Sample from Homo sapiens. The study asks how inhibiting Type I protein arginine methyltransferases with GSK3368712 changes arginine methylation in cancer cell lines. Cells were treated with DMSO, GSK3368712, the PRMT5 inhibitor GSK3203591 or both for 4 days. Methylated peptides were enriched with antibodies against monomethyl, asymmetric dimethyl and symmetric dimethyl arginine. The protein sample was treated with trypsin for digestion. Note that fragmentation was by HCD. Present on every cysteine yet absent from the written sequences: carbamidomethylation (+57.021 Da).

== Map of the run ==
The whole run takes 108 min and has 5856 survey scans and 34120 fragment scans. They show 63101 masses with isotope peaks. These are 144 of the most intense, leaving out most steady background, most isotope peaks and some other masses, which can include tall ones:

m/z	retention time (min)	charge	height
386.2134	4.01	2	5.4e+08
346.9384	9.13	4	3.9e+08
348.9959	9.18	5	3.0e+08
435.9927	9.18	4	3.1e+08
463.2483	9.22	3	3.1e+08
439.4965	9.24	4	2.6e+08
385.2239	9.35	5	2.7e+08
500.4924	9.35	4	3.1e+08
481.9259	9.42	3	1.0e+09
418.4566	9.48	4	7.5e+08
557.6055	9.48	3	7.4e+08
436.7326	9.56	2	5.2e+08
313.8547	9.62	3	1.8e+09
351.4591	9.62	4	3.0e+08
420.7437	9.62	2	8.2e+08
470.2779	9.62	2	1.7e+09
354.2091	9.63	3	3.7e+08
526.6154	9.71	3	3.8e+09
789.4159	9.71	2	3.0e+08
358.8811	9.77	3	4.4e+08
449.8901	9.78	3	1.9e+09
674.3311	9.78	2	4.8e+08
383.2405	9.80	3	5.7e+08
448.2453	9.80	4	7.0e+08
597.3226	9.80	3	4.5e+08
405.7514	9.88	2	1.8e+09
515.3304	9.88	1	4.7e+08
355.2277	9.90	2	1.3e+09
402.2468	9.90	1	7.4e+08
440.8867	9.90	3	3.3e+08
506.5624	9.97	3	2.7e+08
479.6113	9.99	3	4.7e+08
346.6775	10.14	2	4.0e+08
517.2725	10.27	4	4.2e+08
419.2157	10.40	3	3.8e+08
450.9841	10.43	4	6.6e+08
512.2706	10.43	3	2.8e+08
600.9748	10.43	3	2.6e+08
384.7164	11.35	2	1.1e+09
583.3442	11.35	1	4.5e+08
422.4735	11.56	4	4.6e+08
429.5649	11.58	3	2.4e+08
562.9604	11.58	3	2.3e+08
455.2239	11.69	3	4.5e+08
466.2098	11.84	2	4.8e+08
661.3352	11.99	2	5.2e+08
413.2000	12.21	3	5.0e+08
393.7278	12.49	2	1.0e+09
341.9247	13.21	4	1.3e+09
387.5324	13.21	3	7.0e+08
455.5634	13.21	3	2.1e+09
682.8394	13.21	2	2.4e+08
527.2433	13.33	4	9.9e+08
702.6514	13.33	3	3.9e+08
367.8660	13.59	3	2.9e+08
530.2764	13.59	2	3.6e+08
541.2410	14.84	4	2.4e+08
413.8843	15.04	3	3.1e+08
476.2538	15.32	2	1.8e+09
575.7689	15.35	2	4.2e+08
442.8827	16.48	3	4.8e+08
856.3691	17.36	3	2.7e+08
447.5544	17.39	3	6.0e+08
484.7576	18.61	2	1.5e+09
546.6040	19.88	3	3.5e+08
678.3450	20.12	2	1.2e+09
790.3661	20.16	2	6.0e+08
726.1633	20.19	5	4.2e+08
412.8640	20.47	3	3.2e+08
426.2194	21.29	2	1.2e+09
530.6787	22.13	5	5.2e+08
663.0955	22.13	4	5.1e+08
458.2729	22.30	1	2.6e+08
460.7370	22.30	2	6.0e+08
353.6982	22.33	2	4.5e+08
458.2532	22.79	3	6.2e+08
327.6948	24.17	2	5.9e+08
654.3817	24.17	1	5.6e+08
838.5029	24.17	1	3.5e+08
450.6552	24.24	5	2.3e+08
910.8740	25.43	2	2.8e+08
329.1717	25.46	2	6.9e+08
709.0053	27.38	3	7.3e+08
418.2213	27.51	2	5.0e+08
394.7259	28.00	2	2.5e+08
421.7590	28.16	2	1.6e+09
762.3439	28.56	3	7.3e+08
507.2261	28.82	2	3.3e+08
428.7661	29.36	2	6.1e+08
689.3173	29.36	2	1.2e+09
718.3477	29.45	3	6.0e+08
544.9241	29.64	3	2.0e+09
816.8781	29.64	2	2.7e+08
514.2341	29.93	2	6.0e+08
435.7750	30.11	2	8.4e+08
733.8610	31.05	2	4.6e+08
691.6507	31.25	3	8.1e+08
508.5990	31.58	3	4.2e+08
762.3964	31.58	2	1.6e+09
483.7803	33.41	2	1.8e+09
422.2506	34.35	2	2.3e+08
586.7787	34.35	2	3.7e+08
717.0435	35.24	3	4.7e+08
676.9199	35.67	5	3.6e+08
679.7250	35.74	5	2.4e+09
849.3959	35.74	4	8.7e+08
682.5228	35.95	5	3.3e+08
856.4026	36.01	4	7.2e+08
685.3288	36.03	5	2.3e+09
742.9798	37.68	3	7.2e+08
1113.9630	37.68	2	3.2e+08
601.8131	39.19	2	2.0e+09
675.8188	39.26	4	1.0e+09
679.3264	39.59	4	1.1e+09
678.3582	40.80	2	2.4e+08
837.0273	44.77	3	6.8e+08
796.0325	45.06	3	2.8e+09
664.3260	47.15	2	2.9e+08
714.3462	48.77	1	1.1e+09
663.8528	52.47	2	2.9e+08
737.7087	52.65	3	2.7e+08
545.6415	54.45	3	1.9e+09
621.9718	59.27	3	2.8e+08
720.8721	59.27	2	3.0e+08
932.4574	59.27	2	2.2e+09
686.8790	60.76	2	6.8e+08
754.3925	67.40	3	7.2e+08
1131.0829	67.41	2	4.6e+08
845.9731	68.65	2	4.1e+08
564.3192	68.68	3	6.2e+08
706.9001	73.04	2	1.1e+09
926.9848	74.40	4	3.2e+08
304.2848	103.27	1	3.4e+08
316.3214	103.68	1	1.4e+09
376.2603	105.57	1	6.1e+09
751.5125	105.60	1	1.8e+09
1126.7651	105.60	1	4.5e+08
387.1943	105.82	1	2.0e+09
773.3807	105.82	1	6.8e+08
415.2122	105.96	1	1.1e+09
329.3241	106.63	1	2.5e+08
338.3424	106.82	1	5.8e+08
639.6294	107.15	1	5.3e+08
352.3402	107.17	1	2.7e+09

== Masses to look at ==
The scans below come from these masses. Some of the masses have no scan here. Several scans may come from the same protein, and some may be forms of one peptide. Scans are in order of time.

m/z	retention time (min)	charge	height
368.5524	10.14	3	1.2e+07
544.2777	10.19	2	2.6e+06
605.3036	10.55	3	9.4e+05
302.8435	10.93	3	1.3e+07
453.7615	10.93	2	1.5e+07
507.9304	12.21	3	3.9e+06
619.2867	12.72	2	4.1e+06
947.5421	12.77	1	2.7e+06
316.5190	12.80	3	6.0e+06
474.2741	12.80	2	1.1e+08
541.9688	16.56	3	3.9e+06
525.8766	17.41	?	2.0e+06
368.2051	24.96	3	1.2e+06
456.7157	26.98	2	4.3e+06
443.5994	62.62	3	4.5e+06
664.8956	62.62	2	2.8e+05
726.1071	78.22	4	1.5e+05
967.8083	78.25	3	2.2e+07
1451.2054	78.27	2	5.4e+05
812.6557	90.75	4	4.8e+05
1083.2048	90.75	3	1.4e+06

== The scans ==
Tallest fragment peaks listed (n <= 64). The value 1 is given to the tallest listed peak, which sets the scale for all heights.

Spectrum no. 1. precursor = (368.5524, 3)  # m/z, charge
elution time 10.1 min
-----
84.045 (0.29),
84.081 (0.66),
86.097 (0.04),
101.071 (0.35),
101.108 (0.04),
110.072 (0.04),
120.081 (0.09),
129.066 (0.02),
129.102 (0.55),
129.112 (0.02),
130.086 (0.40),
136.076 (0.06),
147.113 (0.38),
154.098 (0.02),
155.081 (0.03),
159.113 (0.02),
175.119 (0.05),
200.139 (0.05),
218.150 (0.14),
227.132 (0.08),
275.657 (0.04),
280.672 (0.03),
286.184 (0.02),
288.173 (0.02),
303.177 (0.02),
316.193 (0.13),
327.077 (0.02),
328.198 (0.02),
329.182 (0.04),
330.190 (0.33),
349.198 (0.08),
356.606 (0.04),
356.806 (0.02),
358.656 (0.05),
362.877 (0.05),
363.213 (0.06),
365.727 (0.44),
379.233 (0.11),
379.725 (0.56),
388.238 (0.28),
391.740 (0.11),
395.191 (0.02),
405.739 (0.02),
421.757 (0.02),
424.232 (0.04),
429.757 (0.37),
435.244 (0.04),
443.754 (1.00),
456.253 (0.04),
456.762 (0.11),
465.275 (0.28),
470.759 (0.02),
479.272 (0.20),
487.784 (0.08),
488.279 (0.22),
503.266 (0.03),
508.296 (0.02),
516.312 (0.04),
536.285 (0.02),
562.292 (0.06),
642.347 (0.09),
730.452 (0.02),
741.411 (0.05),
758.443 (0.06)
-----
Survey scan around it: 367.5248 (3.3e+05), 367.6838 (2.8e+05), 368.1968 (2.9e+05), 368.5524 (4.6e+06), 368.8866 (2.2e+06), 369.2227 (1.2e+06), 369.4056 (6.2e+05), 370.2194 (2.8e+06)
Candidate: R[Methyl]RGGFAVQAK
Certainty: 0.60
Close rivals: RR[Methyl]GGFAVQAK (prob. 0.40)
Source protein: Ribosome biogenesis protein BRX1 homolog (BRIX1, Q8TDN6)
Explained peaks for the leading candidate:
147.113  y1
218.150  y2
516.312  y5
330.190  b6(2+)
758.443  b7
379.725  b7(2+)
443.754  b8(2+)
479.272  b9(2+)
129.102  y1-18
130.086  y1-17
200.139  y2-18
328.198  y3-18
329.182  y3-17
642.347  b6-17
741.411  b7-17
435.244  b8-17(2+)
470.759  b9-17(2+)
730.452  a7
362.877  prec-17(3+)
84.045  Q-17 immonium
84.081  K-17 immonium
101.071  Q immonium
101.108  K immonium
120.081  F immonium
129.112  R immonium
363.213  prec-17(3+)+i

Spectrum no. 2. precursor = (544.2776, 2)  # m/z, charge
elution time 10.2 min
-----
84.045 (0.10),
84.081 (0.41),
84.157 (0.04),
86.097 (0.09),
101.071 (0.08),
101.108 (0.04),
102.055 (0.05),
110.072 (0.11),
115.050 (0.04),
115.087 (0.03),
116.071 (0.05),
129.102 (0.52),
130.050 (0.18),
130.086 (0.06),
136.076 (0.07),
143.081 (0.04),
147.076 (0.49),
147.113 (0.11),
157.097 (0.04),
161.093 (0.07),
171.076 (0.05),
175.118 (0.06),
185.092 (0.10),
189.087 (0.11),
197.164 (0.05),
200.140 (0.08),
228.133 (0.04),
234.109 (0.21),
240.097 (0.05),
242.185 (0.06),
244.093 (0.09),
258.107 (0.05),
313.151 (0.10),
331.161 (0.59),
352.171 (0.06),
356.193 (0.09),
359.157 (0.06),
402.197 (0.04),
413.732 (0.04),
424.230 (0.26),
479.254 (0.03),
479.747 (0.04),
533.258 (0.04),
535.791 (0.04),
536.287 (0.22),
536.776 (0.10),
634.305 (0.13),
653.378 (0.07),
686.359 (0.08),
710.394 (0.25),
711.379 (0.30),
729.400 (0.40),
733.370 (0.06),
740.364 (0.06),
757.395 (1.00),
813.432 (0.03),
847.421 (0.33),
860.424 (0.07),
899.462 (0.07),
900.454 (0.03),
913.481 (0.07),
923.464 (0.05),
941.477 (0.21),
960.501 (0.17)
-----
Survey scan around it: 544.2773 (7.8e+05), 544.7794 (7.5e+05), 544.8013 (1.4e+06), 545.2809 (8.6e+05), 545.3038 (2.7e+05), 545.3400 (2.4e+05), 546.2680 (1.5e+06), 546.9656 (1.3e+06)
Candidate: NLGR[Methyl]GSSAPSQ
Certainty: 0.99
Source protein: Bcl2-associated agonist of cell death (BAD, Q92934)
Explained peaks:
147.076  y1
234.109  y2
331.161  y3
402.197  y4
860.424  y9
228.133  b2
686.359  b7
757.395  b8
941.477  b10
130.050  y1-17
313.151  y3-18
740.364  b8-17
923.464  b10-18
200.140  a2
729.400  a8
913.481  a10
84.045  Q-17 immonium
86.097  L/I immonium
101.071  Q immonium

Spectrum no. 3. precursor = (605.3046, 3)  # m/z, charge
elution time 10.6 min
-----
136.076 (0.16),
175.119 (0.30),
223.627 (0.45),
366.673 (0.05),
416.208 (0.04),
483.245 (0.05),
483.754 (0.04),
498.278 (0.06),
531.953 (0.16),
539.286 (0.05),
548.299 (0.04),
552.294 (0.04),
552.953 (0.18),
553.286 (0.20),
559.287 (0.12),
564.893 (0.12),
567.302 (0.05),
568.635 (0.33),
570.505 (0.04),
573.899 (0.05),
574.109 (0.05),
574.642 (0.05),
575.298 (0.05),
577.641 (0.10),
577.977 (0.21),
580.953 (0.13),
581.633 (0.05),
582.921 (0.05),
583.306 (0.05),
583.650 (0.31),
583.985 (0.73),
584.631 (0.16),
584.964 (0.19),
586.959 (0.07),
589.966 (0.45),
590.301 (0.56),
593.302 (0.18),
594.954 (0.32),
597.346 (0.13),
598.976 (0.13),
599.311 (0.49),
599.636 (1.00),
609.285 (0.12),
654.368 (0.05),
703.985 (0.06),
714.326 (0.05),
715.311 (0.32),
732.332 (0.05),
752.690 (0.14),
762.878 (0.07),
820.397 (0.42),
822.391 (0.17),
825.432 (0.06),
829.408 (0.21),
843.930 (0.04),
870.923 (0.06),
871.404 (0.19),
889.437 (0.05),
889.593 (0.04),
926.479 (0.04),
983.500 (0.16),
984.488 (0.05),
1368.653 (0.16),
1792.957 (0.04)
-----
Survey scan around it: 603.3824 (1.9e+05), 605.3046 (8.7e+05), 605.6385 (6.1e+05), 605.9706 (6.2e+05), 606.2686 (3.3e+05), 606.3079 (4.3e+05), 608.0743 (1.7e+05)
Candidate: R[Methyl]GGGVGVGGGGTGVGGGDRDR
Certainty: 0.99
Source protein: OTU domain-containing protein 5 (OTUD5, Q96G74)
Explained peaks:
175.119  y1
223.627  y3(2+)
732.332  y7
366.673  y7(2+)
416.208  y8(2+)
609.285  y14(2+)
822.391  y20(2+)
498.278  b6
597.346  b7
654.368  b8
825.432  b11
926.479  b12
983.500  b13
1368.653  b18
762.878  b19(2+)
820.397  b20(2+)
714.326  y7-18
715.311  y7-17
871.404  y9-17
483.245  b13-18(2+)
590.301  b16-17(2+)
599.636  prec-17(3+)

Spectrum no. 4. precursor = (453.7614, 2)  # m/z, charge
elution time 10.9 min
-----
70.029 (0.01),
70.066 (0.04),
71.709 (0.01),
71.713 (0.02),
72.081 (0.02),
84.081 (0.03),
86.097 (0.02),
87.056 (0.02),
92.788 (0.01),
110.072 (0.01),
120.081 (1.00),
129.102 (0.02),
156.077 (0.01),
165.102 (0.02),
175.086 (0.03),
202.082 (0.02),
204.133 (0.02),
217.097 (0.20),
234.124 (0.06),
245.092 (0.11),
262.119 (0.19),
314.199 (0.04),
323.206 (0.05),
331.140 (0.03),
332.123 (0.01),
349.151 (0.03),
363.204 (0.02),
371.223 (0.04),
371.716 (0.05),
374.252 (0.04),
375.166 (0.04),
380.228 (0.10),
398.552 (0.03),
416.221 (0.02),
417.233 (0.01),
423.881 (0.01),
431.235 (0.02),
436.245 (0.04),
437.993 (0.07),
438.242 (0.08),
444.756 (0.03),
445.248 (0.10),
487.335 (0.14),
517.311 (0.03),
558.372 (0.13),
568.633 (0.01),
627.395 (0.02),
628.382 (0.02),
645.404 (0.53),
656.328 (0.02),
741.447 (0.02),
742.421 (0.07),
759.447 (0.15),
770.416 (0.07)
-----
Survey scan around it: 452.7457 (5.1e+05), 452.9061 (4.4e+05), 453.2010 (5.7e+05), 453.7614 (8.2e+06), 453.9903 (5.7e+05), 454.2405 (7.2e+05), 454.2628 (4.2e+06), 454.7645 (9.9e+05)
Candidate: FNSAIR[Methyl]GK
Certainty: 0.99
Source protein: RNA-binding protein 39 (RBM39, Q14498)
Explained peaks:
204.133  y2
374.252  y3
487.335  y4
558.372  y5
645.404  y6
323.206  y6(2+)
759.447  y7
380.228  y7(2+)
262.119  b2
349.151  b3
129.102  y1-18
627.395  y6-18
628.382  y6-17
314.199  y6-18(2+)
742.421  y7-17
371.223  y7-18(2+)
371.716  y7-17(2+)
245.092  b2-17
331.140  b3-18
332.123  b3-17
234.124  a2
444.756  prec-18(2+)
445.248  prec-17(2+)
202.082  internal NS
84.081  K-17 immonium
86.097  L/I immonium
87.056  N immonium
120.081  F immonium

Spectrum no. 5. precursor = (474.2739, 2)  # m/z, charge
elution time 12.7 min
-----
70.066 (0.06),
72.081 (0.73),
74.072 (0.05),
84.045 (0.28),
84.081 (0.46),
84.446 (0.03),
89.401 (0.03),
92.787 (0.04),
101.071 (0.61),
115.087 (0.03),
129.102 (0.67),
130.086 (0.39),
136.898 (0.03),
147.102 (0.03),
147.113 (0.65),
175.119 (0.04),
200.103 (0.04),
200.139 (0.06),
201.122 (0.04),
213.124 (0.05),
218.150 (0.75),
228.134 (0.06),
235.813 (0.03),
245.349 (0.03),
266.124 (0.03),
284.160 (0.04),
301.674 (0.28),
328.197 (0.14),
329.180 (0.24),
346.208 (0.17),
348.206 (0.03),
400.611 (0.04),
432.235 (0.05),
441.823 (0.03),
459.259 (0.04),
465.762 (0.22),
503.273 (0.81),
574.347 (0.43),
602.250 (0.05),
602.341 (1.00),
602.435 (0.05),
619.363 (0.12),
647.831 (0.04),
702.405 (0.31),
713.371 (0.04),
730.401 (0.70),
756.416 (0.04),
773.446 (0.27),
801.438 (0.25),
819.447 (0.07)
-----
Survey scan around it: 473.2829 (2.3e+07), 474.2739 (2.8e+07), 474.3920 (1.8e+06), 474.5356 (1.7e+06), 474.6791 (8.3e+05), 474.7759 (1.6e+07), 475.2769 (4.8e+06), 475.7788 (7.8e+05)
Candidate: R[Methyl]GGFAVQAK
Certainty: 0.98
Source protein: Ribosome biogenesis protein BRX1 homolog (BRIX1, Q8TDN6)
Explained peaks:
147.113  y1
218.150  y2
346.208  y3
432.235  b4
503.273  b5
602.341  b6
301.674  b6(2+)
730.401  b7
801.438  b8
129.102  y1-18
130.086  y1-17
200.139  y2-18
201.122  y2-17
328.197  y3-18
329.180  y3-17
713.371  b7-17
574.347  a6
702.405  a7
773.446  a8
465.762  prec-17(2+)
200.103  internal QA
228.134  internal VQ
72.081  V immonium
84.045  Q-17 immonium
84.081  K-17 immonium
101.071  Q immonium

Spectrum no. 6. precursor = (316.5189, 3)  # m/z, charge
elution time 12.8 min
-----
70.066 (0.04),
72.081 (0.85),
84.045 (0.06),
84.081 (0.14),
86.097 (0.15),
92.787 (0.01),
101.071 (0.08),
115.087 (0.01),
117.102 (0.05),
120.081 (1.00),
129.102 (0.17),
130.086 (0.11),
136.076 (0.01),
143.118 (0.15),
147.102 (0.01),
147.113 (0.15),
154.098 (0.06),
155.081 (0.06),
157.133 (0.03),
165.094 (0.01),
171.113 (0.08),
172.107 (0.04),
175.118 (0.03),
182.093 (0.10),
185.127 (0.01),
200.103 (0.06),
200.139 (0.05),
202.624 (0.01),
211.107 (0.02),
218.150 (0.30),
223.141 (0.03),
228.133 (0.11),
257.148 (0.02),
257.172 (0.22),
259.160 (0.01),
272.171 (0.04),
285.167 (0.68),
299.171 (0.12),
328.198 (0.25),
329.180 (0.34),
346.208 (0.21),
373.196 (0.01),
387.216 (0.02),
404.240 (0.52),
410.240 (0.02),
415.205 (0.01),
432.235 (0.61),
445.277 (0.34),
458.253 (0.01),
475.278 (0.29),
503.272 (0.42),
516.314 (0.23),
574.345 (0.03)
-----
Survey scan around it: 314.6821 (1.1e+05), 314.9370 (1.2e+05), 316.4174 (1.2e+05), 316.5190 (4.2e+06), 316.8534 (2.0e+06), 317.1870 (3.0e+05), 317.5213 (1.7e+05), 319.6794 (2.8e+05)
Same neutral mass as scan 5, at another charge and at about the same time. The peaks in common include scan 5's b4, b5, y1, y2 and y3.
Candidate: R[Methyl]GGFAVQAK
Certainty: 0.99
Source protein: Ribosome biogenesis protein BRX1 homolog (BRIX1, Q8TDN6)
Explained peaks:
147.113  y1
218.150  y2
346.208  y3
445.277  y4
223.141  y4(2+)
516.314  y5
285.167  b3
432.235  b4
503.272  b5
129.102  y1-18
130.086  y1-17
200.139  y2-18
328.198  y3-18
329.180  y3-17
165.094  y3-17(2+)
415.205  b4-17
257.172  a3
404.240  a4
475.278  a5
143.118  internal AV-28
171.113  internal AV
172.107  internal QA-28
200.103  internal QA
228.133  internal VQ
299.171  internal AVQ
72.081  V immonium
84.045  Q-17 immonium
84.081  K-17 immonium
101.071  Q immonium
120.081  F immonium

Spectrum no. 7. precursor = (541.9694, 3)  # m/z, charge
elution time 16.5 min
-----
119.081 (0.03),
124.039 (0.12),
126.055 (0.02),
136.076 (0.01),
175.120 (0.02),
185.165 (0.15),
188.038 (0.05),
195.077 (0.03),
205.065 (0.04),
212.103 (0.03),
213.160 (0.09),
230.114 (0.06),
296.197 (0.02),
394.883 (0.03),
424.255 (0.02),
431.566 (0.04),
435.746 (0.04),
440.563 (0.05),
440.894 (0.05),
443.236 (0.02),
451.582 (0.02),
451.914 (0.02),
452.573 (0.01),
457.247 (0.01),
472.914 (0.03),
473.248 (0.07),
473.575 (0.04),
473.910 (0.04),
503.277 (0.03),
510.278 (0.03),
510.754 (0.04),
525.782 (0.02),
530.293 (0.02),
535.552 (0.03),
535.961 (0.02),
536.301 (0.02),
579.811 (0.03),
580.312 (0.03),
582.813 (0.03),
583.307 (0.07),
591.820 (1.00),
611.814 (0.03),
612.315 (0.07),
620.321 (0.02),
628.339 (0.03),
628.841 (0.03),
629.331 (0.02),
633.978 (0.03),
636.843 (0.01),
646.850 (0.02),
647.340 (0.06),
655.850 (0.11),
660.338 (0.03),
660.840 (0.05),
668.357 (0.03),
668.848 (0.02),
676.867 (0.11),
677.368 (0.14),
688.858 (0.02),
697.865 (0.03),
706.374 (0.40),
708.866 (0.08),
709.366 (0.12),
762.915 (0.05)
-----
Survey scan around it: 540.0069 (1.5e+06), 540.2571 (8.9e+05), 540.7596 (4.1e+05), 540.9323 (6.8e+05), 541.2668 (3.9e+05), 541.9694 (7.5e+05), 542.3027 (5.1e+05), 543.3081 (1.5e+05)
Candidate: VLTQPSQSAVR[Methyl]GGPGR
Certainty: 0.90
Source protein: Conserved oligomeric Golgi complex subunit 5 (COG5, Q9UP83)
Explained peaks:
175.120  y1
443.236  y5
435.746  y9(2+)
591.820  y12(2+)
655.850  y13(2+)
706.374  y14(2+)
762.915  y15(2+)
213.160  b2
583.307  y12-17(2+)
646.850  y13-18(2+)
647.340  y13-17(2+)
697.865  y14-17(2+)
296.197  b3-18
424.255  b4-18
185.165  a2
535.961  prec-18(3+)
212.103  internal GGP
230.114  internal TQ

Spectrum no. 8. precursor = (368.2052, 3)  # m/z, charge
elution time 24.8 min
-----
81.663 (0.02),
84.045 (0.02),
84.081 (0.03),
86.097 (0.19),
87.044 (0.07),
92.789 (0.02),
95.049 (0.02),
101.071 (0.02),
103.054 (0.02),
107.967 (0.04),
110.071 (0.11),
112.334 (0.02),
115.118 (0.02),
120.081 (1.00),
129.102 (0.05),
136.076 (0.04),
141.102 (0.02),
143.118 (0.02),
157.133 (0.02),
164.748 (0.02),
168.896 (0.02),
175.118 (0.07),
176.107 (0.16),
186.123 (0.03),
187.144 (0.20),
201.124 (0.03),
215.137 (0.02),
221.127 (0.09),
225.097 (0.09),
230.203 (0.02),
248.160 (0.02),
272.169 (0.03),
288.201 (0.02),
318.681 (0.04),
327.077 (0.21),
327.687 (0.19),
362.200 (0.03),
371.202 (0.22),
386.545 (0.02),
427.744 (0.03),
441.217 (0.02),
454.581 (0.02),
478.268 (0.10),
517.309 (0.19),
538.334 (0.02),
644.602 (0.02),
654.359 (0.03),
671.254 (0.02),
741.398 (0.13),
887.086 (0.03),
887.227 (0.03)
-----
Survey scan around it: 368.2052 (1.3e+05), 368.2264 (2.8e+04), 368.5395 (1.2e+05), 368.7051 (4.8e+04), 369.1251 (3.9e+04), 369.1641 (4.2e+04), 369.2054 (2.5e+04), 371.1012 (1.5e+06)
Candidate: FTLSHSQLR[Methyl]
Certainty: 0.98
Source protein: E1A-binding protein p400 (EP400, Q96L91)
Explained peaks:
517.309  y4
327.687  y5(2+)
741.398  y6
371.202  y6(2+)
427.744  y7(2+)
478.268  y8(2+)
318.681  y5-18(2+)
221.127  a2
187.144  internal TL-28
201.124  internal LS
215.137  internal TL
225.097  internal SH
84.045  Q-17 immonium
86.097  L/I immonium
101.071  Q immonium
110.071  H immonium
120.081  F immonium

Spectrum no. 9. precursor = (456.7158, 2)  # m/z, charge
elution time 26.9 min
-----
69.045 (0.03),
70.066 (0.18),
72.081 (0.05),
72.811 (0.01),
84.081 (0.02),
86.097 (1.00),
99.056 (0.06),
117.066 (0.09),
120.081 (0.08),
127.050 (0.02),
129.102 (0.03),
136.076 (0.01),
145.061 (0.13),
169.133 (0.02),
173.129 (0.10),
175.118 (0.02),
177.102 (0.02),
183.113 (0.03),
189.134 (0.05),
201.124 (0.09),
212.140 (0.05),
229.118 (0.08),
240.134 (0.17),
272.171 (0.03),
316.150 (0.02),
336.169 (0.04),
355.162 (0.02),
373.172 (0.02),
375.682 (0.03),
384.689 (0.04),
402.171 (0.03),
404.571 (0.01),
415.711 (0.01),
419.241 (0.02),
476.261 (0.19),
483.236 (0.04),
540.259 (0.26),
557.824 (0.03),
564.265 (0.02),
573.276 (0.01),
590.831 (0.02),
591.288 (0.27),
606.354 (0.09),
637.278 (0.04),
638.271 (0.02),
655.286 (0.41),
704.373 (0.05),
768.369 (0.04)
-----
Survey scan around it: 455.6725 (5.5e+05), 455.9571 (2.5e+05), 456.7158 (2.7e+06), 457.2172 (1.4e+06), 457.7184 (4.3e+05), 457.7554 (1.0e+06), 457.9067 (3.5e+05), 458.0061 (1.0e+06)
Candidate: GSLDGFM[Oxidation]R[Methyl]
Certainty: 0.99
Source protein: A-kinase anchor protein 8 (AKAP8, O43823)
Explained peaks:
189.134  y1
336.169  y2
483.236  y3
540.259  y4
655.286  y5
768.369  y6
384.689  y6(2+)
145.061  b2
373.172  b4
272.171  y2-64
419.241  y3-64
476.261  y4-64
591.288  y5-64
637.278  y5-18
704.373  y6-64
375.682  y6-18(2+)
127.050  b2-18
240.134  b3-18
355.162  b4-18
117.066  a2
173.129  internal SL-28
183.113  internal SL-18
201.124  internal SL
229.118  internal LD
316.150  internal SLD
86.097  L/I immonium
120.081  F immonium

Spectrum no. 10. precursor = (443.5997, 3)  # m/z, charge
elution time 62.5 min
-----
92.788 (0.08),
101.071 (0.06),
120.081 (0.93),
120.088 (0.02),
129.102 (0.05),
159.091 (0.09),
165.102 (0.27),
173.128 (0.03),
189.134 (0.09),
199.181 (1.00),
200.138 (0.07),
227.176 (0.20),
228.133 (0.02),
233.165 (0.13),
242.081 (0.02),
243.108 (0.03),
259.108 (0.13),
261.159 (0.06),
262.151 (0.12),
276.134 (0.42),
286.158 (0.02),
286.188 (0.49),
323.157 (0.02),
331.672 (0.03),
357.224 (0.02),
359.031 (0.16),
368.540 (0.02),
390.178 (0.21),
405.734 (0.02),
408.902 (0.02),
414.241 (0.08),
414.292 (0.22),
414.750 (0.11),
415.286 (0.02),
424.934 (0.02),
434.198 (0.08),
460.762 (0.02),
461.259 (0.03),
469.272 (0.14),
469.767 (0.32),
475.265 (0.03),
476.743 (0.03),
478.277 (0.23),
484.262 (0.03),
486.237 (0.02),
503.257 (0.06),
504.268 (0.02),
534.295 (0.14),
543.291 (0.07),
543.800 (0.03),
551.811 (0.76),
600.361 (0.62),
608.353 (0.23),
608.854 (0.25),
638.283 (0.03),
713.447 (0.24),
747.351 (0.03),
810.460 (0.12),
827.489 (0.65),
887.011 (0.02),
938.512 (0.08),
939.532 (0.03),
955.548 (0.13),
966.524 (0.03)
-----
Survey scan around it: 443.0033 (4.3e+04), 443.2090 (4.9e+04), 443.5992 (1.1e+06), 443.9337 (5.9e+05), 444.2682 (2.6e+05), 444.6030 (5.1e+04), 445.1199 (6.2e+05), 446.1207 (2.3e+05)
Candidate: LLFQNLWKPR[Methyl]
Certainty: 0.99
Source protein: Eukaryotic translation initiation factor 4E type 2 (EIF4E2, O60573)
Explained peaks:
189.134  y1
286.188  y2
600.361  y4
713.447  y5
357.224  y5(2+)
827.489  y6
955.548  y7
478.277  y7(2+)
551.811  y8(2+)
608.353  y9(2+)
227.176  b2
810.460  y6-17
405.734  y6-17(2+)
938.512  y7-17
469.767  y7-17(2+)
199.181  a2
200.138  internal NL-28
228.133  internal NL
233.165  internal LF-28
243.108  internal QN
261.159  internal LF
276.134  internal FQ
390.178  internal FQN
101.071  Q immonium
120.081  F immonium
159.091  W immonium
608.854  y9(2+)+i

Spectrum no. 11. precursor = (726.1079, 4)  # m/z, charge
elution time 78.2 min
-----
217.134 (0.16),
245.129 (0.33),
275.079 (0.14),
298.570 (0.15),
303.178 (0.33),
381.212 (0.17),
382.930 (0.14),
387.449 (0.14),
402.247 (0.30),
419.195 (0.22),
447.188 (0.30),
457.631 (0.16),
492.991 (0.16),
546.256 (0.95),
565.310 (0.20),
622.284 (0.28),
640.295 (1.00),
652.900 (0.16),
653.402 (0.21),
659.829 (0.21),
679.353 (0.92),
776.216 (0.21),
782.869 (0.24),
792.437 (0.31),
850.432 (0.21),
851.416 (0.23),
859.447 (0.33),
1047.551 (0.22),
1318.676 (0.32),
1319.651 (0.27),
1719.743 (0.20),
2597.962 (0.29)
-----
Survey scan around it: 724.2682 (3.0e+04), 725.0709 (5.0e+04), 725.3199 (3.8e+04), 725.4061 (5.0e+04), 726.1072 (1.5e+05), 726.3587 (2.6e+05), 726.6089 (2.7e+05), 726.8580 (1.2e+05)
Candidate: SDPFVPPAASSEPLSTPWNELNYVGGR[Methyl]
Certainty: 0.90
Source protein: A-kinase anchor protein 8 (AKAP8, O43823)
Explained peaks:
303.178  y3
402.247  y4
565.310  y5
679.353  y6
792.437  y7
659.829  y11(2+)
447.188  b4
546.256  b5
850.432  y15-17(2+)
419.195  a4
217.134  internal PF-28
245.129  internal PF

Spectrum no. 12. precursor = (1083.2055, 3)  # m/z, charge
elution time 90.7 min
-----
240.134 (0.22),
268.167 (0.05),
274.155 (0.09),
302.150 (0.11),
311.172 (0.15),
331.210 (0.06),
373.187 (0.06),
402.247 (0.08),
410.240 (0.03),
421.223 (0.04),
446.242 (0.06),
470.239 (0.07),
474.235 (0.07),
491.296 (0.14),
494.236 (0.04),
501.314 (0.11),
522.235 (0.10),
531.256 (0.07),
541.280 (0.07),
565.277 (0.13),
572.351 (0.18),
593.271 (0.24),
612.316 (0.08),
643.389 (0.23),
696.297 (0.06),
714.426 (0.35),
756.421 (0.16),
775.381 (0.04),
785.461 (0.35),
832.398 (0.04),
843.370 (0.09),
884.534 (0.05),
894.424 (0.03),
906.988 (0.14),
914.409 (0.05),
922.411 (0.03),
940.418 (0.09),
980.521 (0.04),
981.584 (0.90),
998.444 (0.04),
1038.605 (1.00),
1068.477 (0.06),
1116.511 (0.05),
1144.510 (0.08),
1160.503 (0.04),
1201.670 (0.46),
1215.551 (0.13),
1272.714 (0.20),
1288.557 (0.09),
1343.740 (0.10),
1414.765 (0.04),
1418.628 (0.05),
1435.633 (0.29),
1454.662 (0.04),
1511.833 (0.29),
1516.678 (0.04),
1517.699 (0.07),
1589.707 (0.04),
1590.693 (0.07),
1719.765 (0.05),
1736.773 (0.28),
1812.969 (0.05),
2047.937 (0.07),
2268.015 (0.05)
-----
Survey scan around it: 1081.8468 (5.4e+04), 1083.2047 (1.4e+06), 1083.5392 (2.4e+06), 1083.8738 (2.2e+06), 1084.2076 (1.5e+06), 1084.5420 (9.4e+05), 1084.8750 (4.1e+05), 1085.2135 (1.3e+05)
Candidate: GYPGFAPSYGYQFPGFPAAAYGPVAAAAVAAAR[Methyl]
Certainty: 0.99
Source protein: RNA-binding protein Musashi homolog 2 (MSI2, Q96DH6)
Explained peaks:
331.210  y3
402.247  y4
501.314  y5
572.351  y6
643.389  y7
714.426  y8
785.461  y9
884.534  y10
981.584  y11
491.296  y11(2+)
1038.605  y12
1201.670  y13
1272.714  y14
1343.740  y15
1511.833  y17
756.421  y17(2+)
1812.969  y20
906.988  y20(2+)
980.521  y21(2+)
522.235  b5
593.271  b6
940.418  b9
1160.503  b11
1288.557  b12
1435.633  b13
1589.707  b15
1736.773  b16
922.411  b9-18
494.236  a5
565.277  a6
240.134  internal PAA
268.167  internal PVA
302.150  internal PGF
311.172  internal PAAA
373.187  internal QFP
410.240  internal PVAAA
470.239  internal PGFAP
474.235  internal PAAAY
531.256  internal PAAAYG
541.280  internal PGFPAA
696.297  internal PSYGYQ

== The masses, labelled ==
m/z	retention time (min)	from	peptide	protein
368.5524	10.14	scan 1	R[Methyl]RGGFAVQAK (site uncertain)	BRIX1
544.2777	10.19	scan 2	NLGR[Methyl]GSSAPSQ	BAD
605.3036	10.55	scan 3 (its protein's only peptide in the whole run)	R[Methyl]GGGVGVGGGGTGVGGGDRDR	OTUD5 (rests on one peptide)
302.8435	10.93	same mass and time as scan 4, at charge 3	FNSAIR[Methyl]GK	RBM39
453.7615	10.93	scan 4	FNSAIR[Methyl]GK	RBM39
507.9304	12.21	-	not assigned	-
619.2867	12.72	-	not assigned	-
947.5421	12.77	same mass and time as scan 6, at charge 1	R[Methyl]GGFAVQAK	BRIX1
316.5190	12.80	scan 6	R[Methyl]GGFAVQAK	BRIX1
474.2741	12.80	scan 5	R[Methyl]GGFAVQAK	BRIX1
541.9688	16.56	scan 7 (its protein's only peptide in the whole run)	VLTQPSQSAVR[Methyl]GGPGR	COG5 (rests on one peptide)
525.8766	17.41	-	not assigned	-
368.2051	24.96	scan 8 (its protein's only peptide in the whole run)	FTLSHSQLR[Methyl]	EP400 (rests on one peptide)
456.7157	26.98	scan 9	GSLDGFM[Oxidation]R[Methyl]	AKAP8
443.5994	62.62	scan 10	LLFQNLWKPR[Methyl]	EIF4E2
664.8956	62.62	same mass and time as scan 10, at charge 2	LLFQNLWKPR[Methyl]	EIF4E2
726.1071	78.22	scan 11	SDPFVPPAASSEPLSTPWNELNYVGGR[Methyl]	AKAP8
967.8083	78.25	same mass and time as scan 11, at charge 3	SDPFVPPAASSEPLSTPWNELNYVGGR[Methyl]	AKAP8
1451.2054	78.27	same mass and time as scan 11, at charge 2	SDPFVPPAASSEPLSTPWNELNYVGGR[Methyl]	AKAP8
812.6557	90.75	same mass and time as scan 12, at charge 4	GYPGFAPSYGYQFPGFPAAAYGPVAAAAVAAAR[Methyl]	MSI2
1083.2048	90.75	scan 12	GYPGFAPSYGYQFPGFPAAAYGPVAAAAVAAAR[Methyl]	MSI2

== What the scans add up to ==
- Scans 1, 5 and 6: 2 peptides of Ribosome biogenesis protein BRX1 homolog (BRIX1, Q8TDN6). These scans cover residues 8-17 of its 353 residues.
- Scans 9 and 11: 2 peptides of A-kinase anchor protein 8 (AKAP8, O43823). These scans cover residues 181-188 and 207-233 of its 692 residues.